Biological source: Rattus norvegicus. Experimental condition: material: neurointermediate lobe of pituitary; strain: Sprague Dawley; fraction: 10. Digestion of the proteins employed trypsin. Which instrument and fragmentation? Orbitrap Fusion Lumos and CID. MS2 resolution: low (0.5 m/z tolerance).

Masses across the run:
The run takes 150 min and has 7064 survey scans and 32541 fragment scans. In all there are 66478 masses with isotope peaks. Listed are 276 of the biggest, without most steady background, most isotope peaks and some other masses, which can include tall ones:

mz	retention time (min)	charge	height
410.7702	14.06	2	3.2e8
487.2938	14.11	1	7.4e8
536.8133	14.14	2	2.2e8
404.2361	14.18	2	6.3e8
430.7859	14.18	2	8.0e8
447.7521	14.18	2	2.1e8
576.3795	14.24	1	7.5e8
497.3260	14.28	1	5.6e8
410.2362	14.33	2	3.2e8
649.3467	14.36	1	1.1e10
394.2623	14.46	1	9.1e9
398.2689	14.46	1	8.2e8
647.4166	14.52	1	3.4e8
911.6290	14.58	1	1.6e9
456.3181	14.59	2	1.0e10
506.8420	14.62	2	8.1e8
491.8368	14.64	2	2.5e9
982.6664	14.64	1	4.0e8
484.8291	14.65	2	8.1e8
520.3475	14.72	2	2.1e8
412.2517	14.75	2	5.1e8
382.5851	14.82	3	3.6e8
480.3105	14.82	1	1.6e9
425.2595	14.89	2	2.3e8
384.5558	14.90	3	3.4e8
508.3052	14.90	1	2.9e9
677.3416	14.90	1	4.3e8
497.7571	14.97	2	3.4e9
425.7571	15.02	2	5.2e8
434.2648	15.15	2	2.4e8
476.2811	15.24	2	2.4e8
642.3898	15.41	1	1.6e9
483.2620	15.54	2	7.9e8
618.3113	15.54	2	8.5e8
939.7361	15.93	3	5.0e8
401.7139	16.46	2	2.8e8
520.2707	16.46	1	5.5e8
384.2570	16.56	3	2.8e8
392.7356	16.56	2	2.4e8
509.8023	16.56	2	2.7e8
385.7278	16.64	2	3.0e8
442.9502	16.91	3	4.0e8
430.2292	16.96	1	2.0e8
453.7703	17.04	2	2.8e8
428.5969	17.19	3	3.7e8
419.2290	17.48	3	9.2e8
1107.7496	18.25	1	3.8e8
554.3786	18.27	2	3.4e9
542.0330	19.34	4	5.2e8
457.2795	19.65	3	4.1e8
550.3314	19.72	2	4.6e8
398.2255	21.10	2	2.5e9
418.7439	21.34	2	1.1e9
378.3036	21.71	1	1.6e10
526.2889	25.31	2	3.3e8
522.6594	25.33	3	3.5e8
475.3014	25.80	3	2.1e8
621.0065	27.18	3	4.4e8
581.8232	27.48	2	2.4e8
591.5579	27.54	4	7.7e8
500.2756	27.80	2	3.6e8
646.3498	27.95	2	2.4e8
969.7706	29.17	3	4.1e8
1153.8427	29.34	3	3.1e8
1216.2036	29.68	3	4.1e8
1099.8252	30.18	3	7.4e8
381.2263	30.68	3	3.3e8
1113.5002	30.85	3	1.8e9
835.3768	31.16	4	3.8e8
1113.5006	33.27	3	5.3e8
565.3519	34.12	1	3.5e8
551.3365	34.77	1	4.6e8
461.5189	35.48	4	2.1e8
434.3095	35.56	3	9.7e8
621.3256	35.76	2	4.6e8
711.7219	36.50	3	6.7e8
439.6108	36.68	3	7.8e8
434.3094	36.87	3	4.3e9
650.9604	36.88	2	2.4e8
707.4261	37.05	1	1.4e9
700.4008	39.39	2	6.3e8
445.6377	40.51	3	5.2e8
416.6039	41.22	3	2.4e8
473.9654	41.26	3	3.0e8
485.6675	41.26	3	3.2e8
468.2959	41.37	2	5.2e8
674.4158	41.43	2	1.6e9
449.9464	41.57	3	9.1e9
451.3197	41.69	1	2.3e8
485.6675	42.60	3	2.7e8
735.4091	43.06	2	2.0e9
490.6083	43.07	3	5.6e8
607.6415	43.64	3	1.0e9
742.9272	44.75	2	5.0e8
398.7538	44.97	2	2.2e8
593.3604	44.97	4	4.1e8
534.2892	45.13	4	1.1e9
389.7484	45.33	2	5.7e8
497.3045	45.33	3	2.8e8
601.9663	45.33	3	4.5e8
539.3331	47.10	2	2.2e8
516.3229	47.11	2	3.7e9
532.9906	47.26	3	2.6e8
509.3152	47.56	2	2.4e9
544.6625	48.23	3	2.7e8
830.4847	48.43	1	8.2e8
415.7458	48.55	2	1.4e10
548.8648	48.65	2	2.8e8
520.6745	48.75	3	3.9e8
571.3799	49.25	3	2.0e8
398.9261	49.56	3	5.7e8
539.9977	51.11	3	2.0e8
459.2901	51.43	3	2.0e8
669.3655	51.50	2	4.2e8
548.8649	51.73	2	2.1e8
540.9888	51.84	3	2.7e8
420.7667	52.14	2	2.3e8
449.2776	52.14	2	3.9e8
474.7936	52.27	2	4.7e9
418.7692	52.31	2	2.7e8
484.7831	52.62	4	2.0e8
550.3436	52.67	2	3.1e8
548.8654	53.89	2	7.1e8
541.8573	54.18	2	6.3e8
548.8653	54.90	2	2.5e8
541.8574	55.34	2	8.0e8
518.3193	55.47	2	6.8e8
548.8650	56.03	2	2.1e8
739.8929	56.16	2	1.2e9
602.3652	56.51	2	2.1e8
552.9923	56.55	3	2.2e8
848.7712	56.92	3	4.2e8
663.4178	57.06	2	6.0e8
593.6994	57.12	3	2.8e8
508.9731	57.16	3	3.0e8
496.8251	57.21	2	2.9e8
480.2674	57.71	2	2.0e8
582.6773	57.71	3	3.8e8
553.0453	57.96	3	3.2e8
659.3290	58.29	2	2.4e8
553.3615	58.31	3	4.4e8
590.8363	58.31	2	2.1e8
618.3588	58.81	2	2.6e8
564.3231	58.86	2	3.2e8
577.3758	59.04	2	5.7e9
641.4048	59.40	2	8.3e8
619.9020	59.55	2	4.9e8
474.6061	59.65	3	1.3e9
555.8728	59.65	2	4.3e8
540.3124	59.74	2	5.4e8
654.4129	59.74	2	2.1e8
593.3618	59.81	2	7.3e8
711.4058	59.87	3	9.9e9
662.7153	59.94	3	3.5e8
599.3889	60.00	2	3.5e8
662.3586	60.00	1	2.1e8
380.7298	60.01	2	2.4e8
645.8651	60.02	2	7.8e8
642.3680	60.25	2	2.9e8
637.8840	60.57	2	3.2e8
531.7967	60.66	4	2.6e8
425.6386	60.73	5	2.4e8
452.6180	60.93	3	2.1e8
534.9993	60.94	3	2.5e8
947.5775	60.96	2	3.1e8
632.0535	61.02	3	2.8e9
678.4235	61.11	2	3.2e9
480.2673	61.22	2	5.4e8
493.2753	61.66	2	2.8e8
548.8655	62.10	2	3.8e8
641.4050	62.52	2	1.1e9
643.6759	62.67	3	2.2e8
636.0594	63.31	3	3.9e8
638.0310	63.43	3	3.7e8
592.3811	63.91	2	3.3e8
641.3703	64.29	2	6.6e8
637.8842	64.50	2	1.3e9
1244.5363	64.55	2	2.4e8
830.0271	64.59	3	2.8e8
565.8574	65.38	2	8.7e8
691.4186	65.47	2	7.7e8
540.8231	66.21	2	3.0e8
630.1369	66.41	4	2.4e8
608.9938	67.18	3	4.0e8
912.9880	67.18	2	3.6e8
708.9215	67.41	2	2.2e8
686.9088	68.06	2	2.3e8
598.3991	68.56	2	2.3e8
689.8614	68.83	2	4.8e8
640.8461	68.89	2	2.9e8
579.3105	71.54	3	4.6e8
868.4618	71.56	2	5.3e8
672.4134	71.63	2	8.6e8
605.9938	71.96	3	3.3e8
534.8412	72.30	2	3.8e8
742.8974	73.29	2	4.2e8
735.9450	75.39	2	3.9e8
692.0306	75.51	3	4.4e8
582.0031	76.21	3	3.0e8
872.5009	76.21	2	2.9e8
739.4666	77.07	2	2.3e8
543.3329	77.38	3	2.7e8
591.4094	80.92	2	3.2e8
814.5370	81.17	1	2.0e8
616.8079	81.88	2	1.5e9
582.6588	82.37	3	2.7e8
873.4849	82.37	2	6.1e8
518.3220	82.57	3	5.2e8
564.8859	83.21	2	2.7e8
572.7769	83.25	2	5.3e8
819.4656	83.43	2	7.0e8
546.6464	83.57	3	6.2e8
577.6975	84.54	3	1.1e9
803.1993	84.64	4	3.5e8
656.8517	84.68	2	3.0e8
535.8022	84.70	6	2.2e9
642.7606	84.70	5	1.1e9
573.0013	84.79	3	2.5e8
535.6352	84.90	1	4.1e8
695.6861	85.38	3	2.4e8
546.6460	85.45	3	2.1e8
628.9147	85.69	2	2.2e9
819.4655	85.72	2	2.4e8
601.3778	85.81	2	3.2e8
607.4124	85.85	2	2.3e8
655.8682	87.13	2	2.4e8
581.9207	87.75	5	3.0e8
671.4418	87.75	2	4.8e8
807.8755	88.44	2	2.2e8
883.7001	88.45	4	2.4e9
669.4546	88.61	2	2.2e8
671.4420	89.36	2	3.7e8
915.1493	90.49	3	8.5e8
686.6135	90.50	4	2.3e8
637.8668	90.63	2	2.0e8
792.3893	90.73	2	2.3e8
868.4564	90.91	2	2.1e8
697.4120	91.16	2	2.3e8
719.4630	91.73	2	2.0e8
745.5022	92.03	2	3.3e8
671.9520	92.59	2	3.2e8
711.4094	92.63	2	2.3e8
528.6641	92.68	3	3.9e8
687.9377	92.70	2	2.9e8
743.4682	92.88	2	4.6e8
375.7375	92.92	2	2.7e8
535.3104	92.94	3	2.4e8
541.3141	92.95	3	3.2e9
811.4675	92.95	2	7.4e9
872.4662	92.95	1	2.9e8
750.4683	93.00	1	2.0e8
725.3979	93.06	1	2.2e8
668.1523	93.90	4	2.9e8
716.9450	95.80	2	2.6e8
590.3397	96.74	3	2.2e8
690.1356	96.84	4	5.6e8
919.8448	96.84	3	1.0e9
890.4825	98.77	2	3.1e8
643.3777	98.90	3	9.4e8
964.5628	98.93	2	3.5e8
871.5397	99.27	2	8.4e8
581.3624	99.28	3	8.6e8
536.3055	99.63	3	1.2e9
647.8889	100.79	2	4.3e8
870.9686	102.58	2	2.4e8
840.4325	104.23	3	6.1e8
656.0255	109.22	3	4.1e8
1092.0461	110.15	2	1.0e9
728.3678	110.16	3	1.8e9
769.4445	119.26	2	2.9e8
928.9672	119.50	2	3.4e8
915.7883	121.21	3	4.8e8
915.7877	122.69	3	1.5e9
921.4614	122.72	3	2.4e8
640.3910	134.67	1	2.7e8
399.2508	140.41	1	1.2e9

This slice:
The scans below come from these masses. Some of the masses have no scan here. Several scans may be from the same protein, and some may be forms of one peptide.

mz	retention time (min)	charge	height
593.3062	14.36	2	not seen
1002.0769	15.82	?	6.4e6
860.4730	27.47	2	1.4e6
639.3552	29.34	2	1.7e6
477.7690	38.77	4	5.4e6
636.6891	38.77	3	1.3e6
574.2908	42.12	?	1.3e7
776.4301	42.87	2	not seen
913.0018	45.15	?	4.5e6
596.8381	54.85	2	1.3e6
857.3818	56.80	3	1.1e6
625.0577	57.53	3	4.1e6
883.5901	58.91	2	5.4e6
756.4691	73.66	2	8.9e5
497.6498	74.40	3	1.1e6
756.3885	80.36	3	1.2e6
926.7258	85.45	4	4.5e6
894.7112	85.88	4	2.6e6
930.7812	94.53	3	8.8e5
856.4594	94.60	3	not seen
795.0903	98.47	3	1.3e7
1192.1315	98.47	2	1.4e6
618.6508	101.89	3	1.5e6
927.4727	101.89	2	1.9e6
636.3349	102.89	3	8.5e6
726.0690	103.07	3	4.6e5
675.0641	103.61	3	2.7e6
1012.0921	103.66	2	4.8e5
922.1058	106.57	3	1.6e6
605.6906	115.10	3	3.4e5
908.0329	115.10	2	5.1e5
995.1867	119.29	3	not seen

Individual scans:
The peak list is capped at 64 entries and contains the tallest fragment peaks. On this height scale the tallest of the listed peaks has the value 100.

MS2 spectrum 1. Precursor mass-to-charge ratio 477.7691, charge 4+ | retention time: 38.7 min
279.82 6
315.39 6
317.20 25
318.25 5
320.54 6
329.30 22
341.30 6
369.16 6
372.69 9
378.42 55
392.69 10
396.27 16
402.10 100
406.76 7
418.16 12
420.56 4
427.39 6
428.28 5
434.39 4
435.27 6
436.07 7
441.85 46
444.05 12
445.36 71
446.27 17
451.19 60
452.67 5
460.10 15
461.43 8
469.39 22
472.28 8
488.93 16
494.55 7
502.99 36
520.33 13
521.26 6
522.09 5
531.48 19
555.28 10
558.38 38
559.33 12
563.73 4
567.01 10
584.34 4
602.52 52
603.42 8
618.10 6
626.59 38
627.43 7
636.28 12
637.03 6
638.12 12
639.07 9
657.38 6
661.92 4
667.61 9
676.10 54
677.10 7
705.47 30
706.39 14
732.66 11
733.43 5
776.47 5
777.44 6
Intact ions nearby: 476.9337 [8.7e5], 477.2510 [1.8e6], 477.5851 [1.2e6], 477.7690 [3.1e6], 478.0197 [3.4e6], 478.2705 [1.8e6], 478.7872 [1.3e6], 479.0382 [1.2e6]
Peak assignments: 317.20: y3 +AAR | 445.36: y4 +Q | 558.38: y5 +L | 705.47: y6 +F | 776.47: y7 +A | 626.59: y11++ | 418.16: y11+++ | 520.33: b2 +(+304.21)-TN | 657.38: b3 +H | 329.30: b3++ | 502.99: b6++ +PLH | 567.01: b7++ +Q | 602.52: b8++ +A | 402.10: b8+++ | 676.10: b9++ +F | 451.19: b9+++ | 732.66: b10++ +L | 488.93: b10+++ | 555.28: b12+++ +QA | 446.27: y4 iso1 | 559.33: y5 iso1 | 706.39: y6 iso1
Shortlist:
1. (+304.21)-TNHPLHQAFLQAAR (prob. 99%)

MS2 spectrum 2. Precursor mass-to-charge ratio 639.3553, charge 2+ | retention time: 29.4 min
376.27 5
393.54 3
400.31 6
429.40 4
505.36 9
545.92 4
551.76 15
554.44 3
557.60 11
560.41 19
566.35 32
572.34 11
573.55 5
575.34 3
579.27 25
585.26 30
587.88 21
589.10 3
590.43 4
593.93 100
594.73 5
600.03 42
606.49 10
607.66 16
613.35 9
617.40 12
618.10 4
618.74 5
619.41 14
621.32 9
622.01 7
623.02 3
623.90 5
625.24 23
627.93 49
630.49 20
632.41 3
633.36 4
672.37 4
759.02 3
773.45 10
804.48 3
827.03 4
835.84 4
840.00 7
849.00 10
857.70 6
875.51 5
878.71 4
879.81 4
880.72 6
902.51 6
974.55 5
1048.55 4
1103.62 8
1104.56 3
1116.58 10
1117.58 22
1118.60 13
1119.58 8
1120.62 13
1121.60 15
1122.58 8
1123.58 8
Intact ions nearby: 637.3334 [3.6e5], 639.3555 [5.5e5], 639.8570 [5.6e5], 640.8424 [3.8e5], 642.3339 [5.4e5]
Peak assignments: 575.34: y5 | 672.37: y6 +P | 773.45: y7 +T | 902.51: y8 +E | 376.27: b1 +(+304.21)-A | 505.36: b2 +E | 606.49: b3 +T | 804.48: b5 +PT | 875.51: b6 +A | 974.55: b7 +V | 1103.62: b8 +E | 630.49: prec-H2O++ | 1104.56: b8 iso1
Shortlist:
1. (+304.21)-AETPTAVER (prob. 90%)

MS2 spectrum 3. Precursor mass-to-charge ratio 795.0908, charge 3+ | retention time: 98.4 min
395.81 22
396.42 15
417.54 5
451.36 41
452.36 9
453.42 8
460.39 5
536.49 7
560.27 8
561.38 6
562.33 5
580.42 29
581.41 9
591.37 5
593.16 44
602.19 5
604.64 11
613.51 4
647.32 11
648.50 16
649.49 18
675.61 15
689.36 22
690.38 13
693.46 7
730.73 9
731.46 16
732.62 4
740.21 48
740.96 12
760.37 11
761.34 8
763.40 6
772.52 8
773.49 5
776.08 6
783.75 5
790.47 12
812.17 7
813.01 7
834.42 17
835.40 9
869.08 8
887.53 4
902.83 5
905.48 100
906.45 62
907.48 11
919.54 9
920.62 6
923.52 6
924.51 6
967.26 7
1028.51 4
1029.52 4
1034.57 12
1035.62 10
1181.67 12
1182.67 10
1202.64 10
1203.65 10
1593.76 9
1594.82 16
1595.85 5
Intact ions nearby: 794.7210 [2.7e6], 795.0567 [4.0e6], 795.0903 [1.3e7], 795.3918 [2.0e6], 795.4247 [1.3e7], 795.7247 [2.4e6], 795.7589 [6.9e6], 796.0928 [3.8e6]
Peak assignments: 451.36: y1 +K(+304.21) | 580.42: y2 +E | 693.46: y3 +L | 790.47: y4 +P | 395.81: y4++ | 919.54: y5 +E | 460.39: y5++ | 1034.57: y6 +D | 1181.67: y7 +F | 591.37: y7++ | 740.21: y10++ +PSI | 763.40: b4 | 834.42: b5 +A | 905.48: b6 +A | 1202.64: b9 +PSI | 675.61: b10++ +F | 1593.76: b12 +DE | 967.26: b15++ +PLE | 772.52: y4-H2O | 887.53: b6-H2O | 536.49: b8-H2O++ | 593.16: b9-H2O++ | 452.36: y1 iso1 | 581.41: y2 iso1 | 835.40: b5 iso1 | 906.45: b6 iso1 | 920.62: y5 iso1 | 1182.67: y7 iso1 | 1203.65: b9 iso1
Shortlist:
1. (+304.21)-AEEEAAPSIFDEPLEK(+304.21) (prob. 99%)

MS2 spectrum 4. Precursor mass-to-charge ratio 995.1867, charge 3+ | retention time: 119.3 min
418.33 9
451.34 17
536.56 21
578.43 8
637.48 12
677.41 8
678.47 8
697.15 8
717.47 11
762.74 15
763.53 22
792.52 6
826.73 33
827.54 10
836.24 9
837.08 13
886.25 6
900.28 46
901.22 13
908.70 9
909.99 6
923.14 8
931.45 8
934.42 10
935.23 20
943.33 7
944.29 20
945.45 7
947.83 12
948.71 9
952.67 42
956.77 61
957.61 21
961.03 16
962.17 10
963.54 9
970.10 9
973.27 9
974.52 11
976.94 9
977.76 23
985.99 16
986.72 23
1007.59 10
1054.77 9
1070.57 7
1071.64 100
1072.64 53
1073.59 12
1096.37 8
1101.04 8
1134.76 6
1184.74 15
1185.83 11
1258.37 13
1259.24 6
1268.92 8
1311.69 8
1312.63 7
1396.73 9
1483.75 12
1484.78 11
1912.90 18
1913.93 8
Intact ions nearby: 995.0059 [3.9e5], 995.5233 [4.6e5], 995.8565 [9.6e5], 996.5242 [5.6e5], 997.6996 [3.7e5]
Peak assignments: 451.34: y1 +K(+304.21) | 637.48: y3 +SV | 974.52: y6 +SSY | 1071.64: y7 +P | 536.56: y7++ | 1184.74: y8 +I | 931.45: y14++ | 418.33: b1 +(+304.21)-I | 1007.59: b6 | 1396.73: b9 +NDC(+57.02) | 1483.75: b10 +S | 826.73: b12++ +PA | 900.28: b13++ +F | 956.77: b14++ +I | 1072.64: y7 iso1 | 1185.83: y8 iso1 | 1484.78: b10 iso1
Shortlist:
1. (+304.21)-IFLDDVNDC(+57.02)SPAFIPSSYSVK(+304.21) as its M+1 isotope (prob. 95%)

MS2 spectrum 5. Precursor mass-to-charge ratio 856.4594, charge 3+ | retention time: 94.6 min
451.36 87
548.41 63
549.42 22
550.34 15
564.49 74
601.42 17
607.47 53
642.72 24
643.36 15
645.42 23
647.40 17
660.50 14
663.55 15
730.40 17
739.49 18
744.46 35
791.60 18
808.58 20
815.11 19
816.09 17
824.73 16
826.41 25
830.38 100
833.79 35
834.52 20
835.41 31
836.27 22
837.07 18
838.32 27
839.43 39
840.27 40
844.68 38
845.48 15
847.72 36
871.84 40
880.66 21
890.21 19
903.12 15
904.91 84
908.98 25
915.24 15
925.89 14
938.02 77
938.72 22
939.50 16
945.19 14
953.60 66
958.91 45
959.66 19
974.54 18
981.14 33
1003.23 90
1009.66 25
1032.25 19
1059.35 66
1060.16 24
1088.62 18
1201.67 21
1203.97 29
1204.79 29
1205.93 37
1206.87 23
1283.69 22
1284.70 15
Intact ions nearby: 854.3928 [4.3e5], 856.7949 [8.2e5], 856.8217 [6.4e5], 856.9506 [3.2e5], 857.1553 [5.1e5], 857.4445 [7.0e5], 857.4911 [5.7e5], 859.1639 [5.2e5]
Peak assignments: 451.36: y1 +K(+304.21) | 607.47: y3 +GV | 744.46: y4 +H | 974.54: y6 +TE | 815.11: y12++ | 871.84: y13++ +L | 915.24: y14++ +S | 1032.25: y16++ +YA | 1088.62: y17++ +L | 739.49: b4 | 826.41: b5 +S | 1283.69: b10 | 847.72: b13++ +FYT | 981.14: b15++ +EH | 1009.66: b16++ +G | 1059.35: b17++ +V | 808.58: b5-H2O | 642.72: b10++ or y8++
Shortlist:
1. (+304.21)-SLYASLGTADFYTEHGVK(+304.21) (prob. 99%)

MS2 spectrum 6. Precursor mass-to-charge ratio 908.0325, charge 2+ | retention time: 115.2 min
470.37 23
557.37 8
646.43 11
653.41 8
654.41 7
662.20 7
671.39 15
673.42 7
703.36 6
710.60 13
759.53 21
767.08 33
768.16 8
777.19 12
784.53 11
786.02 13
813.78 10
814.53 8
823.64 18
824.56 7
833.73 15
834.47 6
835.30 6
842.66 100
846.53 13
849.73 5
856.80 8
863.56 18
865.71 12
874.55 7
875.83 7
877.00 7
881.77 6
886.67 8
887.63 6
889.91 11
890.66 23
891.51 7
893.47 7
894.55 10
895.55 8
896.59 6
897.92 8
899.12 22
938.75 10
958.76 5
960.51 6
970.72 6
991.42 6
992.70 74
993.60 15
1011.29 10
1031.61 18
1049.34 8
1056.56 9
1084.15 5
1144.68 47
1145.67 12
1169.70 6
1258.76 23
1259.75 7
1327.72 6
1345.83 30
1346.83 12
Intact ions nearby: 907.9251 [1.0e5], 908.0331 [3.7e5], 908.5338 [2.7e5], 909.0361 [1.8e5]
Peak assignments: 470.37: y4 | 557.37: y5 +S | 671.39: y6 +N | 784.53: y7 +I | 1056.56: y11 | 1169.70: y12 +L | 646.43: b3 +(+304.21)-EVI | 759.53: b4 +L | 846.53: b5 +S | 960.51: b7 +GG | 1031.61: b8 +A | 1144.68: b9 +I | 1258.76: b10 +N | 1345.83: b11 +S | 653.41: y6-H2O | 894.55: y9-H2O | 1327.72: b11-H2O | 899.12: prec-H2O++ | 1145.67: b9 iso1 | 1259.75: b10 iso1 | 1346.83: b11 iso1
Shortlist:
1. (+304.21)-EVILSGGAINSPQLL (prob. 99%)

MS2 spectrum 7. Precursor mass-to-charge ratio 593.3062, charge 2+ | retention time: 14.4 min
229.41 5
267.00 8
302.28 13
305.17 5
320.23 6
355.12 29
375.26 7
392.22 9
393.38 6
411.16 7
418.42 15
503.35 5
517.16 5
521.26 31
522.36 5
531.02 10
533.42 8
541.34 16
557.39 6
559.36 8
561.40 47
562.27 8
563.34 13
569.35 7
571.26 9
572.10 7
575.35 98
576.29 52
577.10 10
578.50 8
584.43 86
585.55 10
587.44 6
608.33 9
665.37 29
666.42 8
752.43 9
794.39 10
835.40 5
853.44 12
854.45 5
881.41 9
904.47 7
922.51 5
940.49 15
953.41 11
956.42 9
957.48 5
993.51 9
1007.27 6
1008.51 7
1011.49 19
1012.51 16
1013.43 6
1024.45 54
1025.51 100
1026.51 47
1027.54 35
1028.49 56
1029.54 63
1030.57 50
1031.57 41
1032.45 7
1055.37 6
Peak assignments: 665.37: y7 | 794.39: y8 +E | 392.22: b1 +(+304.21)-S | 521.26: b2 +E | 608.33: b3 +S | 752.43: b5 +SG | 853.44: b6 +T | 940.49: b7 +S | 1011.49: b8 +A | 503.35: b2-H2O | 835.40: b6-H2O | 922.51: b7-H2O | 993.51: b8-H2O | 584.43: prec-H2O++ | 522.36: b2 iso1 | 666.42: y7 iso1 | 854.45: b6 iso1
Shortlist:
1. (+304.21)-SESSGTSAR (prob. 98%)

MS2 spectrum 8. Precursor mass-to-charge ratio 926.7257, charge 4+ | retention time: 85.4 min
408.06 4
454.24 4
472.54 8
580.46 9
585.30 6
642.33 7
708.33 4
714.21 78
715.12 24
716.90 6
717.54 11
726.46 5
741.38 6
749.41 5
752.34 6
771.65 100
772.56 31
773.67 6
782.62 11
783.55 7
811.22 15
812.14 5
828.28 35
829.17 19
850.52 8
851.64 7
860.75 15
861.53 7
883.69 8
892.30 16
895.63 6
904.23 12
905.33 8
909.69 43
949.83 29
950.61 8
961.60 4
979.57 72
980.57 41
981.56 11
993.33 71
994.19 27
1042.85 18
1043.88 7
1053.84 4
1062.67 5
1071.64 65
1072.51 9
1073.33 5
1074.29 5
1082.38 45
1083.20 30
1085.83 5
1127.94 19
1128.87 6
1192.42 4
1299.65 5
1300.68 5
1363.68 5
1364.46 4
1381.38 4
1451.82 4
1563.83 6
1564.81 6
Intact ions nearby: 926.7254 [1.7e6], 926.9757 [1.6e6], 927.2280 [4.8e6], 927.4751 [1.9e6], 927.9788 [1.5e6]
Peak assignments: 580.46: y2 +EK(+304.21) | 771.65: y11++ | 828.28: y12++ +L | 892.30: y13++ +Q | 949.83: y14++ +D | 993.33: y15++ +S | 1042.85: y16++ +V | 1127.94: y18++ +IG | 749.41: b4 | 850.52: b5 +T | 979.57: b6 +E | 1563.83: b12 | 782.62: b12++ | 811.22: b13++ +G | 860.75: b14++ +V | 904.23: b15++ +S | 1082.38: b18++ +DQL | 980.57: b6 iso1 | 1564.81: b12 iso1
Shortlist:
1. (+304.21)-EITTTEPGSTEIGVSDQLDPQQEGAHVEK(+304.21) (prob. 99%)

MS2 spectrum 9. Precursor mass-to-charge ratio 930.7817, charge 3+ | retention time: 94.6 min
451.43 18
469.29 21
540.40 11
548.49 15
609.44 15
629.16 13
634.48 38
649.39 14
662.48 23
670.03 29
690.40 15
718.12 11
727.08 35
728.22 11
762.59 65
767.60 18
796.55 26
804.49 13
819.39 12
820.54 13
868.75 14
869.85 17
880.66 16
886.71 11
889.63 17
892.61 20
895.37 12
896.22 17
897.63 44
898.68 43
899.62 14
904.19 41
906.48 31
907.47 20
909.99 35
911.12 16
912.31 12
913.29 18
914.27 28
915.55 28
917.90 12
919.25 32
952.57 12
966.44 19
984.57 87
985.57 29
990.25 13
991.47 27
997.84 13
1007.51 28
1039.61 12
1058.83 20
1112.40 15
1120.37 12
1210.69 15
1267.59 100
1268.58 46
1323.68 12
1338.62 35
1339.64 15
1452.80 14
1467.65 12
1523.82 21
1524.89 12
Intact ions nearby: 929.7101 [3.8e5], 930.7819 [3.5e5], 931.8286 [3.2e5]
Peak assignments: 690.40: y5 | 819.39: y6 +E | 906.48: y7 +S | 1007.51: y8 +T | 1267.59: y10 +PY | 634.48: y10++ | 1338.62: y11 +A | 670.03: y11++ | 1467.65: y12 +E | 904.19: y15++ +PEI | 649.39: b4 | 796.55: b5 +F | 897.63: b6 +T | 984.57: b7 +S | 1210.69: b9 +PE | 1323.68: b10 +I | 1452.80: b11 +E | 727.08: b11++ | 1523.82: b12 +A | 762.59: b12++ | 892.61: b14++ +PY | 718.12: b11-H2O++ | 451.43: a2 | 907.47: y7 iso1 | 985.57: b7 iso1 | 1268.58: y10 iso1 | 1339.64: y11 iso1 | 1524.89: b12 iso1
Shortlist:
1. (+304.21)-SSGLFTSPEIEAPYTSEEEQER (prob. 99%)

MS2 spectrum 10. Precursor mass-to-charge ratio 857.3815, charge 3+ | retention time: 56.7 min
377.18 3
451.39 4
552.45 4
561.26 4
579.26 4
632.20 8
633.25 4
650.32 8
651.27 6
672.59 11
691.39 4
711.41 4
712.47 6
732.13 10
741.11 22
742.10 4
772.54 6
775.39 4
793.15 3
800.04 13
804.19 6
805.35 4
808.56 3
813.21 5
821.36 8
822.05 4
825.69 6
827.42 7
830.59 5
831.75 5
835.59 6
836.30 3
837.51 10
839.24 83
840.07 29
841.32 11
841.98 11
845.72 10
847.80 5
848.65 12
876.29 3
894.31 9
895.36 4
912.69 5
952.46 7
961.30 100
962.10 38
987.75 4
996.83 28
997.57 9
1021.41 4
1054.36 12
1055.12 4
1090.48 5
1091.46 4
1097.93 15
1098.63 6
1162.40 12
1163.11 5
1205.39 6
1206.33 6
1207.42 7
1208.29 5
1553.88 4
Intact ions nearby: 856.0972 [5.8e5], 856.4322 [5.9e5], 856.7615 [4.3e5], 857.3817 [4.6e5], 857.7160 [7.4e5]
Peak assignments: 451.39: y1 +K(+304.21) | 552.45: y2 +T | 712.47: y3 +C(+57.02) | 672.59: y9++ | 741.11: y10++ +H | 839.24: y12++ +PV | 912.69: y13++ +F | 961.30: y14++ +P | 996.83: y15++ +A | 1054.36: y16++ +D | 1097.93: y17++ +S | 1162.40: y18++ +E | 377.18: b3 +SC(+57.02)E | 579.26: b5 +SD | 650.32: b6 +A | 894.31: b8 +PF | 1090.48: b10 +PV | 691.39: b13++ +HPG | 632.20: b6-H2O | 876.29: b8-H2O | 732.13: y17+++ or y10-H2O++ | 633.25: b6-H2O iso1 | 895.36: b8 iso1 | 1091.46: b10 iso1
Shortlist:
1. SC(+57.02)ESDAPFPVHPGTSEC(+57.02)C(+57.02)TK(+304.21) (prob. 99%)

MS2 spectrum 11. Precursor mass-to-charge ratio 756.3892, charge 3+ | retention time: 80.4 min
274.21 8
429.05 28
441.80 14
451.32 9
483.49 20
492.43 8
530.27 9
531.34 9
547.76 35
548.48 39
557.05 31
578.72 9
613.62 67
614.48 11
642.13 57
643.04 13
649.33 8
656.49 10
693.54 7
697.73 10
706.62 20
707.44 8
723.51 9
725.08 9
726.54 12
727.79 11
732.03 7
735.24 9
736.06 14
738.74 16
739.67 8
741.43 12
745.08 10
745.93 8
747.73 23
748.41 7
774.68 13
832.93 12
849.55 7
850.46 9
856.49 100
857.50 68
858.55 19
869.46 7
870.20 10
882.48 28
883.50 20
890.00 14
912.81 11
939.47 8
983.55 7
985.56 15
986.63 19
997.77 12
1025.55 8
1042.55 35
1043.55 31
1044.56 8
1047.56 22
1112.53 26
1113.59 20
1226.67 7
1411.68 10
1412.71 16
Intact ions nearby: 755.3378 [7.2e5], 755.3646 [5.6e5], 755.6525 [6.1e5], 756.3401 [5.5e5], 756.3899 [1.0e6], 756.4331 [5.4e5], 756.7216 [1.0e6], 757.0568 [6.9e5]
Peak assignments: 274.21: y2 +VR | 531.34: y5 +SAV | 856.49: y8 +PNN | 429.05: y8++ | 985.56: y9 +E | 1042.55: y10 +G | 578.72: y11++ +L | 693.54: y13++ +TE | 882.48: b5 | 441.80: b5++ | 983.55: b6 +T | 492.43: b6++ | 1112.53: b7 +E | 557.05: b7++ | 613.62: b8++ +L | 642.13: b9++ +G | 1411.68: b10 +E | 706.62: b10++ | 912.81: b14++ | 997.77: b16++ +AV | 741.43: y7-H2O | 1025.55: y10-NH3 | 857.50: y8 iso1 | 883.50: b5 iso1 | 1113.59: b7 iso1
Shortlist:
1. (+304.21)-EEYGVTELGEPNNSAVVR (prob. 99%)

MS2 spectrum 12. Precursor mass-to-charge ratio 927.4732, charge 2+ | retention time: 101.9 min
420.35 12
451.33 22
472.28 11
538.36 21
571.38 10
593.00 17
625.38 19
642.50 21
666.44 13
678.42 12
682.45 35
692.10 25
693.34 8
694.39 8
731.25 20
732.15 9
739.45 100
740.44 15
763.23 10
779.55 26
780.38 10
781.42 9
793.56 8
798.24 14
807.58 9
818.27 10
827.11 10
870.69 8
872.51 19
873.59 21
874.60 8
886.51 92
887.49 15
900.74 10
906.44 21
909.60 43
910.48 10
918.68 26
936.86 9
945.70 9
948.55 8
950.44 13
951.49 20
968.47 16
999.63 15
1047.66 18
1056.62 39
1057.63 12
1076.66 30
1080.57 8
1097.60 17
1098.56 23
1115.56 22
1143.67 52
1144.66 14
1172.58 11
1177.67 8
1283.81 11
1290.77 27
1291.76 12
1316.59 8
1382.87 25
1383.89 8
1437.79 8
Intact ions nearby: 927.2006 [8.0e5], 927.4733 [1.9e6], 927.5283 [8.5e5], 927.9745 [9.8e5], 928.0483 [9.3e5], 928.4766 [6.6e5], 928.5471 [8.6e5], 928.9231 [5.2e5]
Peak assignments: 451.33: y1 +K(+304.21) | 538.36: y2 +S | 625.38: y3 +S | 682.45: y4 +G | 739.45: y5 +G | 886.51: y6 +F | 999.63: y7 +L | 1056.62: y8 +G | 1143.67: y9 +S | 1290.77: y10 +F | 1437.79: y11 +F | 827.11: y13++ +QS | 870.69: y14++ +S | 798.24: b7 | 968.47: b9 +GL | 1115.56: b10 +F | 1172.58: b11 +G | 1316.59: b13 +GS | 950.44: b9-H2O | 951.49: b9-NH3 | 1097.60: b10-H2O | 1098.56: b10-NH3 | 918.68: prec-H2O++ | 740.44: y5 iso1 | 887.49: y6 iso1 | 1057.63: y8 iso1 | 1144.66: y9 iso1 | 1291.76: y10 iso1
Shortlist:
1. NSQSFFSGLFGGSSK(+304.21) (prob. 99%)

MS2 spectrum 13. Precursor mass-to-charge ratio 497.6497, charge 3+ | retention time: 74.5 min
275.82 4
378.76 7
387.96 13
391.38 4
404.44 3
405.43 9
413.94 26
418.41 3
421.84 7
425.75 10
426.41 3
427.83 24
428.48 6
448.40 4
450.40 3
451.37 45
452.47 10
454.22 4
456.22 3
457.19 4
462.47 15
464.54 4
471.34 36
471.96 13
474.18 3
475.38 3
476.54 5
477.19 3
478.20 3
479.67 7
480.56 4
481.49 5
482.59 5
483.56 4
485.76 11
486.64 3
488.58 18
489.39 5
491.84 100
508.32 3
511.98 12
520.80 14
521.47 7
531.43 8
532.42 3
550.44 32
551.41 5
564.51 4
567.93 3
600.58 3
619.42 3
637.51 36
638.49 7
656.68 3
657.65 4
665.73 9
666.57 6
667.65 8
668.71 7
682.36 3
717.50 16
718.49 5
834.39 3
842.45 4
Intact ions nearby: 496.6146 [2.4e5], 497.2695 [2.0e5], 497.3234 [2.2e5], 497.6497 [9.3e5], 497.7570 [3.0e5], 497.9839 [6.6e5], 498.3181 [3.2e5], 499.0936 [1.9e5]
Peak assignments: 451.37: y1 +K(+304.21) | 550.44: y2 +V | 637.51: y3 +S | 387.96: y4++ +H | 418.41: b1 +(+304.21)-I | 531.43: b2 +L | 717.50: b3 +W | 427.83: b4++ +H | 471.34: b5++ +S | 520.80: b6++ +V | 619.42: y3-H2O | 462.47: b5-H2O++ | 511.98: b6-H2O++ | 491.84: prec-H2O+++ | 452.47: y1 iso1 | 551.41: y2 iso1 | 638.49: y3 iso1 | 718.49: b3 iso1
Shortlist:
1. (+304.21)-ILWHSVK(+304.21) (prob. 99%)

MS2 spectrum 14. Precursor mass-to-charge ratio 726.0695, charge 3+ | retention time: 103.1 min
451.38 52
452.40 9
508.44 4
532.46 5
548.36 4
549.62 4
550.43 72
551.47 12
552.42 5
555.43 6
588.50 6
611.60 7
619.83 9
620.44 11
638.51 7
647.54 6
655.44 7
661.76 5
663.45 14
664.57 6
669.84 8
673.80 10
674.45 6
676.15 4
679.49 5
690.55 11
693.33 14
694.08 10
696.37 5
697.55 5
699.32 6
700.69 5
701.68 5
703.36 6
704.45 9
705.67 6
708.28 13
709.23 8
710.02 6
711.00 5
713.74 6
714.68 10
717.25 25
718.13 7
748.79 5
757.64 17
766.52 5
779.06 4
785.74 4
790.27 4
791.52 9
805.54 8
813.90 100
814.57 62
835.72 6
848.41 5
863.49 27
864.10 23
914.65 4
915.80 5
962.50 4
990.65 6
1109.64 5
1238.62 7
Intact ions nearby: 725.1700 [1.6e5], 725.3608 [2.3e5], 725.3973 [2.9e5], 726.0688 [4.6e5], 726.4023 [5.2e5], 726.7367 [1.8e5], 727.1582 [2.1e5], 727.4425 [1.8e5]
Peak assignments: 451.38: y1 +K(+304.21) | 550.43: y2 +V | 663.45: y3 +I | 791.52: y4 +Q | 835.72: y12++ | 848.41: b6 | 962.50: b7 +N | 1109.64: b8 +F | 555.43: b8++ | 1238.62: b9 +E | 619.83: b9++ | 693.33: b10++ +F | 757.64: b11++ +Q | 813.90: b12++ +I | 863.49: b13++ +V | 717.25: b5-H2O | 452.40: y1 iso1 | 551.47: y2 iso1 | 664.57: y3 iso1 | 718.13: b5-H2O iso1
Shortlist:
1. (+304.21)-SDGGNLNFEFQIVK(+304.21) (prob. 99%)

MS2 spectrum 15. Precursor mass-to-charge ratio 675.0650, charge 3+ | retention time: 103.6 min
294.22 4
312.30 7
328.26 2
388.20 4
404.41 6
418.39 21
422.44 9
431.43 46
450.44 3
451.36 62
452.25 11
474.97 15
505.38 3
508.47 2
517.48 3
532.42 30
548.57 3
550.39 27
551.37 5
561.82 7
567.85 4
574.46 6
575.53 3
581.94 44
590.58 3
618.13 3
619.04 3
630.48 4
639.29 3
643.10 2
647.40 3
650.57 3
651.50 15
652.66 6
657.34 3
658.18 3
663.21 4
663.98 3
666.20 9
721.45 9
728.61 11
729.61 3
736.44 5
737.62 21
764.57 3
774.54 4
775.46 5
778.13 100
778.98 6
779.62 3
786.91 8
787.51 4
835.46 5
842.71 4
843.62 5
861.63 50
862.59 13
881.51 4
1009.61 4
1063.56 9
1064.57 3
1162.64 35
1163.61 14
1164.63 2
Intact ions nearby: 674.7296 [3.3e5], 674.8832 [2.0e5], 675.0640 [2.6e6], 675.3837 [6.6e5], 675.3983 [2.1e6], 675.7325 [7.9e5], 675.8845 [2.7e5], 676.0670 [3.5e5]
Peak assignments: 451.36: y1 +K(+304.21) | 550.39: y2 +V | 651.50: y3 +T | 764.57: y4 +L | 861.63: y5 +P | 431.43: y5++ | 736.44: b4 | 835.46: b5 +V | 418.39: b5++ | 474.97: b6++ +L | 1063.56: b7 +D | 1162.64: b8 +V | 581.94: b8++ | 630.48: b9++ +P | 737.62: b11++ +LT | 786.91: b12++ +V | 843.62: y5-H2O | 728.61: b11-H2O++ | 778.13: b12-H2O++ | 532.42: b7++ or y2-H2O | 452.25: y1 iso1 | 551.37: y2 iso1 | 652.66: y3 iso1 | 862.59: y5 iso1 | 1064.57: b7 iso1 | 1163.61: b8 iso1
Shortlist:
1. (+304.21)-GMNEVLDVPLTVK(+304.21) (prob. 99%)

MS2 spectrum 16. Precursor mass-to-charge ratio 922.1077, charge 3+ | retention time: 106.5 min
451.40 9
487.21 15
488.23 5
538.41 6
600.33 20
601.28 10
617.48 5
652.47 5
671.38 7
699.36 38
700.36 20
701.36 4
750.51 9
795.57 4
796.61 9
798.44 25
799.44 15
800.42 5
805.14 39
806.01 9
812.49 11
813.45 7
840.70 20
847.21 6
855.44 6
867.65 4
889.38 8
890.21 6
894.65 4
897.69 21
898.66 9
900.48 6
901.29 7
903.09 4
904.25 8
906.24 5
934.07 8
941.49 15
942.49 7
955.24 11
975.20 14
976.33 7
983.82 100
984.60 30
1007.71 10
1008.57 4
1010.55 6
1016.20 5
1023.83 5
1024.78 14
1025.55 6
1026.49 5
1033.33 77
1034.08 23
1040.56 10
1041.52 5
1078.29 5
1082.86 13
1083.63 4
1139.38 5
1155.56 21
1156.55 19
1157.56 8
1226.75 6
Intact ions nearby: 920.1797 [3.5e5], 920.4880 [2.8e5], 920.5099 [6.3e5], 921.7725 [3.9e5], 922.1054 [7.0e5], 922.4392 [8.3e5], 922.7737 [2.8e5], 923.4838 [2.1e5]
Peak assignments: 451.40: y1 +K(+304.21) | 538.41: y2 +S | 652.47: y3 +N | 812.49: y4 +C(+57.02) | 941.49: y5 +E | 1040.56: y6 +V | 805.14: y12++ | 840.70: y13++ +A | 897.69: y14++ +N | 955.24: y15++ +D | 983.82: y16++ +G | 1033.33: y17++ +V | 1082.86: y18++ +V | 942.49: y5 iso1 | 1041.52: y6 iso1
Shortlist:
1. C(+57.02)PVMLVVGDNAPAEDGVVEC(+57.02)NSK(+304.21) (prob. 90%)

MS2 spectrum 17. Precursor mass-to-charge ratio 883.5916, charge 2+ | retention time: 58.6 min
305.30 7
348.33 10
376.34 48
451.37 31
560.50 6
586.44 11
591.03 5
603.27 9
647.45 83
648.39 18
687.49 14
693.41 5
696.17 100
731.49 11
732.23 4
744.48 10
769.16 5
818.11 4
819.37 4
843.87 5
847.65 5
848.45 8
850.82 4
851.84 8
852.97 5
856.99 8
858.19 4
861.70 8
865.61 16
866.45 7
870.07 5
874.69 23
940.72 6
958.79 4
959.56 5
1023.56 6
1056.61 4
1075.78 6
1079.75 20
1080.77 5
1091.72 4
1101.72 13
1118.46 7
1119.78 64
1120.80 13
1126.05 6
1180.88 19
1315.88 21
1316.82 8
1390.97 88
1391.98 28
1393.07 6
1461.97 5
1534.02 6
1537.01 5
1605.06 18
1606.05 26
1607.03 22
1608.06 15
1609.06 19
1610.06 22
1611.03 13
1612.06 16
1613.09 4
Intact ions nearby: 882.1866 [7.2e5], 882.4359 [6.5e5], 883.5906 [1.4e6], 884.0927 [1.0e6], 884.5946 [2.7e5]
Peak assignments: 451.37: y1 +K(+304.21) | 647.45: y3 +PV | 1079.75: y4 +K(+304.21) | 1180.88: y5 +T | 591.03: y5++ | 1390.97: y7 +PL | 696.17: y7++ | 376.34: b1 +(+304.21)-A | 586.44: b3 +PL | 687.49: b4 +T | 1119.78: b5 +K(+304.21) | 560.50: b5++ | 1315.88: b7 +PV | 1101.72: b5-H2O | 348.33: a1 | 1091.72: a5 | 874.69: prec-H2O++ | 648.39: y3 iso1 | 1080.77: y4 iso1 | 1120.80: b5 iso1 | 1316.82: b7 iso1 | 1391.98: y7 iso1
Shortlist:
1. (+304.21)-APLTK(+304.21)PVK(+304.21) (prob. 98%)

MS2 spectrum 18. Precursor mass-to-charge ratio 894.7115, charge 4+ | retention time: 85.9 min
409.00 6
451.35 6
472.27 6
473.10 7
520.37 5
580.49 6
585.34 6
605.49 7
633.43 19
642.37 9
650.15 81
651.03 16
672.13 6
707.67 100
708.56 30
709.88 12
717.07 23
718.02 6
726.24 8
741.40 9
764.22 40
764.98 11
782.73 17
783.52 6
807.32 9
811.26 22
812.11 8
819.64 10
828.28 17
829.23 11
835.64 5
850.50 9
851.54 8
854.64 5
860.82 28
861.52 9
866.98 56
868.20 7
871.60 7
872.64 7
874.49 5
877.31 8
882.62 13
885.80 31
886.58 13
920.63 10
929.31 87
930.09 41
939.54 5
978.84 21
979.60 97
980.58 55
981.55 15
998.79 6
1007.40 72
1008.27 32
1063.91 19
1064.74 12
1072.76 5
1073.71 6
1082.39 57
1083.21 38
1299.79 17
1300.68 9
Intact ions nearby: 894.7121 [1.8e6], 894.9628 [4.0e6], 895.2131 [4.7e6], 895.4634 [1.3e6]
Peak assignments: 451.35: y1 +K(+304.21) | 580.49: y2 +E | 409.00: y4++ +HV | 650.15: y9++ | 707.67: y10++ +D | 764.22: y11++ +L | 885.80: y13++ +DQ | 929.31: y14++ +S | 978.84: y15++ +V | 1007.40: y16++ +G | 1063.91: y17++ +I | 850.50: b5 | 979.60: b6 +E | 1082.39: b18++ | 828.28: y12++ or y21-H2O+++ | 980.58: b6 iso1
Shortlist:
1. (+304.21)-EITTTEPGSTEIGVSDQLDPQEGAHVEK(+304.21) (prob. 99%)

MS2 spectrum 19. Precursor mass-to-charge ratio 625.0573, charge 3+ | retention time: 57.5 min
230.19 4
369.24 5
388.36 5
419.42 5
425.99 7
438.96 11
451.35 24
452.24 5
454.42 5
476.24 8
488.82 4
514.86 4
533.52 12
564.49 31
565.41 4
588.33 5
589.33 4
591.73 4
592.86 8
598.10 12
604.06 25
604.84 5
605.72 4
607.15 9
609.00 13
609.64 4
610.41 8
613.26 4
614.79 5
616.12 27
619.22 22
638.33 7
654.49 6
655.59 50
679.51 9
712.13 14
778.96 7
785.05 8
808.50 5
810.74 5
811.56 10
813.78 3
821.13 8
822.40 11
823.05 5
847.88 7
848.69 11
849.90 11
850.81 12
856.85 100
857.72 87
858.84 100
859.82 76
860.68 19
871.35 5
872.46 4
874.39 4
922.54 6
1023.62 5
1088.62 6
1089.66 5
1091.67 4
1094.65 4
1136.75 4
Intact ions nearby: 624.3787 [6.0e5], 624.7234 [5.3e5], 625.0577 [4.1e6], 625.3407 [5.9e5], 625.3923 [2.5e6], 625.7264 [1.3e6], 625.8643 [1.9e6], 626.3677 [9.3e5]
Peak assignments: 451.35: y1 +K(+304.21) | 564.49: y2 +I | 679.51: y3 +D | 808.50: y4 +E | 922.54: y5 +N | 1023.62: y6 +T | 1136.75: y7 +L | 850.81: b2 +(+304.21)-K(+304.21)L | 425.99: b2++ | 533.52: b4++ +TN | 598.10: b5++ +E | 655.59: b6++ +D | 712.13: b7++ +I | 619.22: prec-H2O+++ | 452.24: y1 iso1 | 565.41: y2 iso1
Shortlist:
1. (+304.21)-K(+304.21)LTNEDIK(+304.21) (prob. 99%)

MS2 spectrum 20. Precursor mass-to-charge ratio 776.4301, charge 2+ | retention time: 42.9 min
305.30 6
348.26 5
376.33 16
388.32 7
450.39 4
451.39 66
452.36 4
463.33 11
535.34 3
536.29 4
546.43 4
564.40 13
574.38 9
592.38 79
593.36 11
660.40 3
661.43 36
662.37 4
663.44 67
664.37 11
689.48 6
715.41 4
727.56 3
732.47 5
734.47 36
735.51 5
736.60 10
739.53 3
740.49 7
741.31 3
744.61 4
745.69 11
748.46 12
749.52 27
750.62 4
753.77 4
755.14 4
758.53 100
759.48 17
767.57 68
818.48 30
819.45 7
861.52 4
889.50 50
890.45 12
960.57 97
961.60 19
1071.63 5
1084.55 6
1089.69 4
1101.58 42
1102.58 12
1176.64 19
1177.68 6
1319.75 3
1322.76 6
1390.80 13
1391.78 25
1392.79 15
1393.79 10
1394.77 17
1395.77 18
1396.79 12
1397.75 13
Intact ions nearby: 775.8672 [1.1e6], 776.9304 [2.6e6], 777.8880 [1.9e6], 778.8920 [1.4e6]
Peak assignments: 451.39: y1 +K(+304.21) | 663.44: y3 +PD | 734.47: y4 +A | 960.57: y6 +PE | 1089.69: y7 +E | 1176.64: y8 +S | 376.33: b1 +(+304.21)-A | 463.33: b2 +S | 592.38: b3 +E | 689.48: b4 +P | 818.48: b5 +E | 889.50: b6 +A | 1101.58: b8 +PD | 1071.63: y7-H2O | 536.29: y7-H2O++ | 574.38: b3-H2O | 1084.55: b8-NH3 | 348.26: a1 | 564.40: a3 | 661.43: a4 | 861.52: a6 | 767.57: prec-H2O++ | 452.36: y1 iso1 | 593.36: b3 iso1 | 664.37: y3 iso1 | 735.51: y4 iso1 | 819.45: b5 iso1 | 890.45: b6 iso1 | 961.60: y6 iso1 | 1102.58: b8 iso1 | 1177.68: y8 iso1
Shortlist:
1. (+304.21)-ASEPEAPDK(+304.21) (prob. 99%)

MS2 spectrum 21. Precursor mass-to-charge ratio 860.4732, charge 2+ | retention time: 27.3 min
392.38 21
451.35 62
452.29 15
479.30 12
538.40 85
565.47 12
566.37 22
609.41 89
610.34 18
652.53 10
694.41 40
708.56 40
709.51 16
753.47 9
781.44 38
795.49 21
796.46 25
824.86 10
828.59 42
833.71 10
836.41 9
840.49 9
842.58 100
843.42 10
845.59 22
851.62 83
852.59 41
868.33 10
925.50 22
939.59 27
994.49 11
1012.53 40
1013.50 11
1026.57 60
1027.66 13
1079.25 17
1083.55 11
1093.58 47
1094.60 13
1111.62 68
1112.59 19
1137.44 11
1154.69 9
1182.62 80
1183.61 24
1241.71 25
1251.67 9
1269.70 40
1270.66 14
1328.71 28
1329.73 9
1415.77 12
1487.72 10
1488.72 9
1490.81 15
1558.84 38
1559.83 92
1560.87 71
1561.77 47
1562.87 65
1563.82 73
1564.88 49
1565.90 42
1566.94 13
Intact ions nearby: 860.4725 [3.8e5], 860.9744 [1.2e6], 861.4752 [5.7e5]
Peak assignments: 609.41: y3 +ASK(+304.21) | 708.56: y4 +V | 795.49: y5 +S | 852.59: y6 +G | 939.59: y7 +S | 1026.57: y8 +S | 1154.69: y9 +Q | 1241.71: y10 +S | 1328.71: y11 +S | 392.38: b1 +(+304.21)-S | 479.30: b2 +S | 566.37: b3 +S | 694.41: b4 +Q | 781.44: b5 +S | 868.33: b6 +S | 925.50: b7 +G | 1012.53: b8 +S | 1111.62: b9 +V | 1182.62: b10 +A | 1269.70: b11 +S | 994.49: b8-H2O | 1093.58: b9-H2O | 1251.67: b11-H2O | 753.47: a5 | 840.49: a6 | 1083.55: a9 | 451.35: y1 or a2 | 538.40: y2 or a3 | 851.62: prec-H2O++ | 610.34: y3 iso1 | 709.51: y4 iso1 | 1013.50: b8 iso1 | 1027.66: y8 iso1 | 1112.59: b9 iso1 | 1183.61: b10 iso1 | 1270.66: b11 iso1 | 1329.73: y11 iso1
Shortlist:
1. (+304.21)-SSSQSSGSVASK(+304.21) (prob. 99%)

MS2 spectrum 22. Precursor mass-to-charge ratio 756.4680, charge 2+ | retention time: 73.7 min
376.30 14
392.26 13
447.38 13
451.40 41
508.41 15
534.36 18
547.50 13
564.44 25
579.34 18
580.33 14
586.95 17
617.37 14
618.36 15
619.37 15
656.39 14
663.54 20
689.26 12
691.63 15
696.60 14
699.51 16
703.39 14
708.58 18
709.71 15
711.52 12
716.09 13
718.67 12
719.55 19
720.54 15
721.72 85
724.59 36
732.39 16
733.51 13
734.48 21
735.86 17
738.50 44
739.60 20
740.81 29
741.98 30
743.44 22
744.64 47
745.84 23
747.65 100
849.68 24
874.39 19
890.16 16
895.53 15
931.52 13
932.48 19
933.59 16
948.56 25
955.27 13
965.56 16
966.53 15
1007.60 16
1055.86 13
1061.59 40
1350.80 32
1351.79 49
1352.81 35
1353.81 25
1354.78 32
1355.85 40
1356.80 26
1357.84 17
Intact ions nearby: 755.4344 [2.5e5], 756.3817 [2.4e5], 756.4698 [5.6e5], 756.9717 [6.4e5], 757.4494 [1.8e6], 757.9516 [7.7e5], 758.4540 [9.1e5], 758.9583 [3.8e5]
Peak assignments: 451.40: y1 +K(+304.21) | 564.44: y2 +L | 663.54: y3 +V | 447.38: y5++ +TE | 1007.60: y6 +N | 392.26: b1 +(+304.21)-S | 619.37: b3 +IN | 948.56: b6 +TEV | 1061.59: b7 +L | 703.39: b4-NH3 | 931.52: b6-NH3 | 747.65: prec-H2O++
Shortlist:
1. (+304.21)-SINTEVLK(+304.21) (prob. 99%)

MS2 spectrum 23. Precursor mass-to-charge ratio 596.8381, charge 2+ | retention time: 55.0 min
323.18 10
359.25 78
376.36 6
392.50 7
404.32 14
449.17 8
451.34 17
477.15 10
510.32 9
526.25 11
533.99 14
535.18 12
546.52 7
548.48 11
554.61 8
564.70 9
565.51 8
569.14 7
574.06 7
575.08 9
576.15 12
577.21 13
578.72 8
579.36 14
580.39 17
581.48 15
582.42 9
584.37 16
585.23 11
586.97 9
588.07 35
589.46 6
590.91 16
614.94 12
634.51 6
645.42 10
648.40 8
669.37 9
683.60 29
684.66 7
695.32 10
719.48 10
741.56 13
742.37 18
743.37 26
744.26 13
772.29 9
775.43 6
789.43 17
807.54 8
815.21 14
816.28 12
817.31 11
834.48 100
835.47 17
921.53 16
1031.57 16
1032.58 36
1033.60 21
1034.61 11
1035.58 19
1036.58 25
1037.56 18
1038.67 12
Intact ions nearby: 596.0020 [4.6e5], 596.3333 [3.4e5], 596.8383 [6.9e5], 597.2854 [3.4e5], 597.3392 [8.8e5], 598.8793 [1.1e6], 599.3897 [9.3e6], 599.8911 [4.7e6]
Peak assignments: 359.25: y3 +SPR | 789.43: y7 | 404.32: b1 +(+304.21)-V | 648.40: b3 +ML | 719.48: b4 +A | 834.48: b5 +D | 921.53: b6 +S | 376.36: a1 | 588.07: prec-H2O++ | 835.47: b5 iso1
Shortlist:
1. (+304.21)-VMLADSPR (prob. 95%)

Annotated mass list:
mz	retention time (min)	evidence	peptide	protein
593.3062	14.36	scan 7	(+304.21)-SESSGTSAR	Cdkn2aip
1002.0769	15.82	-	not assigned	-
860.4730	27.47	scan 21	(+304.21)-SSSQSSGSVASK(+304.21)	Cdkn2aip
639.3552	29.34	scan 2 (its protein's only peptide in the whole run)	(+304.21)-AETPTAVER	Tmem128 (rests on one peptide)
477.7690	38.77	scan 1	(+304.21)-TNHPLHQAFLQAAR	Chdh
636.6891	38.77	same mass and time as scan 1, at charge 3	(+304.21)-TNHPLHQAFLQAAR	Chdh
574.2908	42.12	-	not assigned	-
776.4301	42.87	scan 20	(+304.21)-ASEPEAPDK(+304.21)	Cdkn2aip
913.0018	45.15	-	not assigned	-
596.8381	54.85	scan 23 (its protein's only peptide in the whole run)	(+304.21)-VMLADSPR	Rbm45 (rests on one peptide)
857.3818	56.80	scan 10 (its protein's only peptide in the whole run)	SC(+57.02)ESDAPFPVHPGTSEC(+57.02)C(+57.02)TK(+304.21)	Gc (rests on one peptide)
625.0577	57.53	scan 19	(+304.21)-K(+304.21)LTNEDIK(+304.21)	Cdkn2aip
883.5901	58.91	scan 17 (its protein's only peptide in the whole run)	(+304.21)-APLTK(+304.21)PVK(+304.21)	Cend1 (rests on one peptide)
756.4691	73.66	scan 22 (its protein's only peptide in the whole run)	(+304.21)-SINTEVLK(+304.21)	Setx (rests on one peptide)
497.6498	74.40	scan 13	(+304.21)-ILWHSVK(+304.21)	Ranbp2
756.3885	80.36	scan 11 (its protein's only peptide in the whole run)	(+304.21)-EEYGVTELGEPNNSAVVR	Ifitm2 (rests on one peptide)
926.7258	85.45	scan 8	(+304.21)-EITTTEPGSTEIGVSDQLDPQQEGAHVEK(+304.21)	Gbf1
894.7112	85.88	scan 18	(+304.21)-EITTTEPGSTEIGVSDQLDPQEGAHVEK(+304.21)	a variant or close relative of Gbf1
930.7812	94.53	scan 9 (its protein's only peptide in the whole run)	(+304.21)-SSGLFTSPEIEAPYTSEEEQER	Mon1a (rests on one peptide)
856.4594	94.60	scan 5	(+304.21)-SLYASLGTADFYTEHGVK(+304.21)	Cad
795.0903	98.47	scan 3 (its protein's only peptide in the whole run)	(+304.21)-AEEEAAPSIFDEPLEK(+304.21)	Lmod1 (rests on one peptide)
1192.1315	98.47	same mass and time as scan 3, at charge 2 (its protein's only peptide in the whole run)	(+304.21)-AEEEAAPSIFDEPLEK(+304.21)	Lmod1 (rests on one peptide)
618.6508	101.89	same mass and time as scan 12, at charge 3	NSQSFFSGLFGGSSK(+304.21)	Napa
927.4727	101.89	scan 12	NSQSFFSGLFGGSSK(+304.21)	Napa
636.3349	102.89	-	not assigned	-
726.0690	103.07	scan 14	(+304.21)-SDGGNLNFEFQIVK(+304.21)	Ranbp2
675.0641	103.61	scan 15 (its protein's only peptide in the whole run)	(+304.21)-GMNEVLDVPLTVK(+304.21)	Dus3l (rests on one peptide)
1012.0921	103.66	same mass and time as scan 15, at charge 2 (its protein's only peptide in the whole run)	(+304.21)-GMNEVLDVPLTVK(+304.21)	Dus3l (rests on one peptide)
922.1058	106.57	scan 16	C(+57.02)PVMLVVGDNAPAEDGVVEC(+57.02)NSK(+304.21)	Ndrg4
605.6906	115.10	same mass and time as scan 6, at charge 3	(+304.21)-EVILSGGAINSPQLL	Chdh
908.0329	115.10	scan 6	(+304.21)-EVILSGGAINSPQLL	Chdh
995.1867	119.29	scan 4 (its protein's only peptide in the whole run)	(+304.21)-IFLDDVNDC(+57.02)SPAFIPSSYSVK(+304.21) as its M+1 isotope	Fat3 (rests on one peptide)

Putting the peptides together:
- Scans 1 and 6: 2 peptides of Choline dehydrogenase, mitochondrial (Chdh, Q6UPE0). These scans cover residues 199-212 and 296-310 of its 599 residues.
- Scans 7, 19, 20 and 21: 4 peptides of CDKN2A-interacting protein (Cdkn2aip, Q5U2X0). These scans cover residues 177-185, 223-231, 364-375 and 417-424 of its 570 residues.
- Scans 8 and 18: 2 peptides of Golgi brefeldin A resistant guanine nucleotide exchange factor 1 (Gbf1, F1M8X9) or of its close relatives.
- Scans 13 and 14: 2 peptides of E3 SUMO-protein ligase RanBP2 (Ranbp2, A0A8I5YC36). These scans cover residues 1331-1344 and 2850-2856 of its 3114 residues.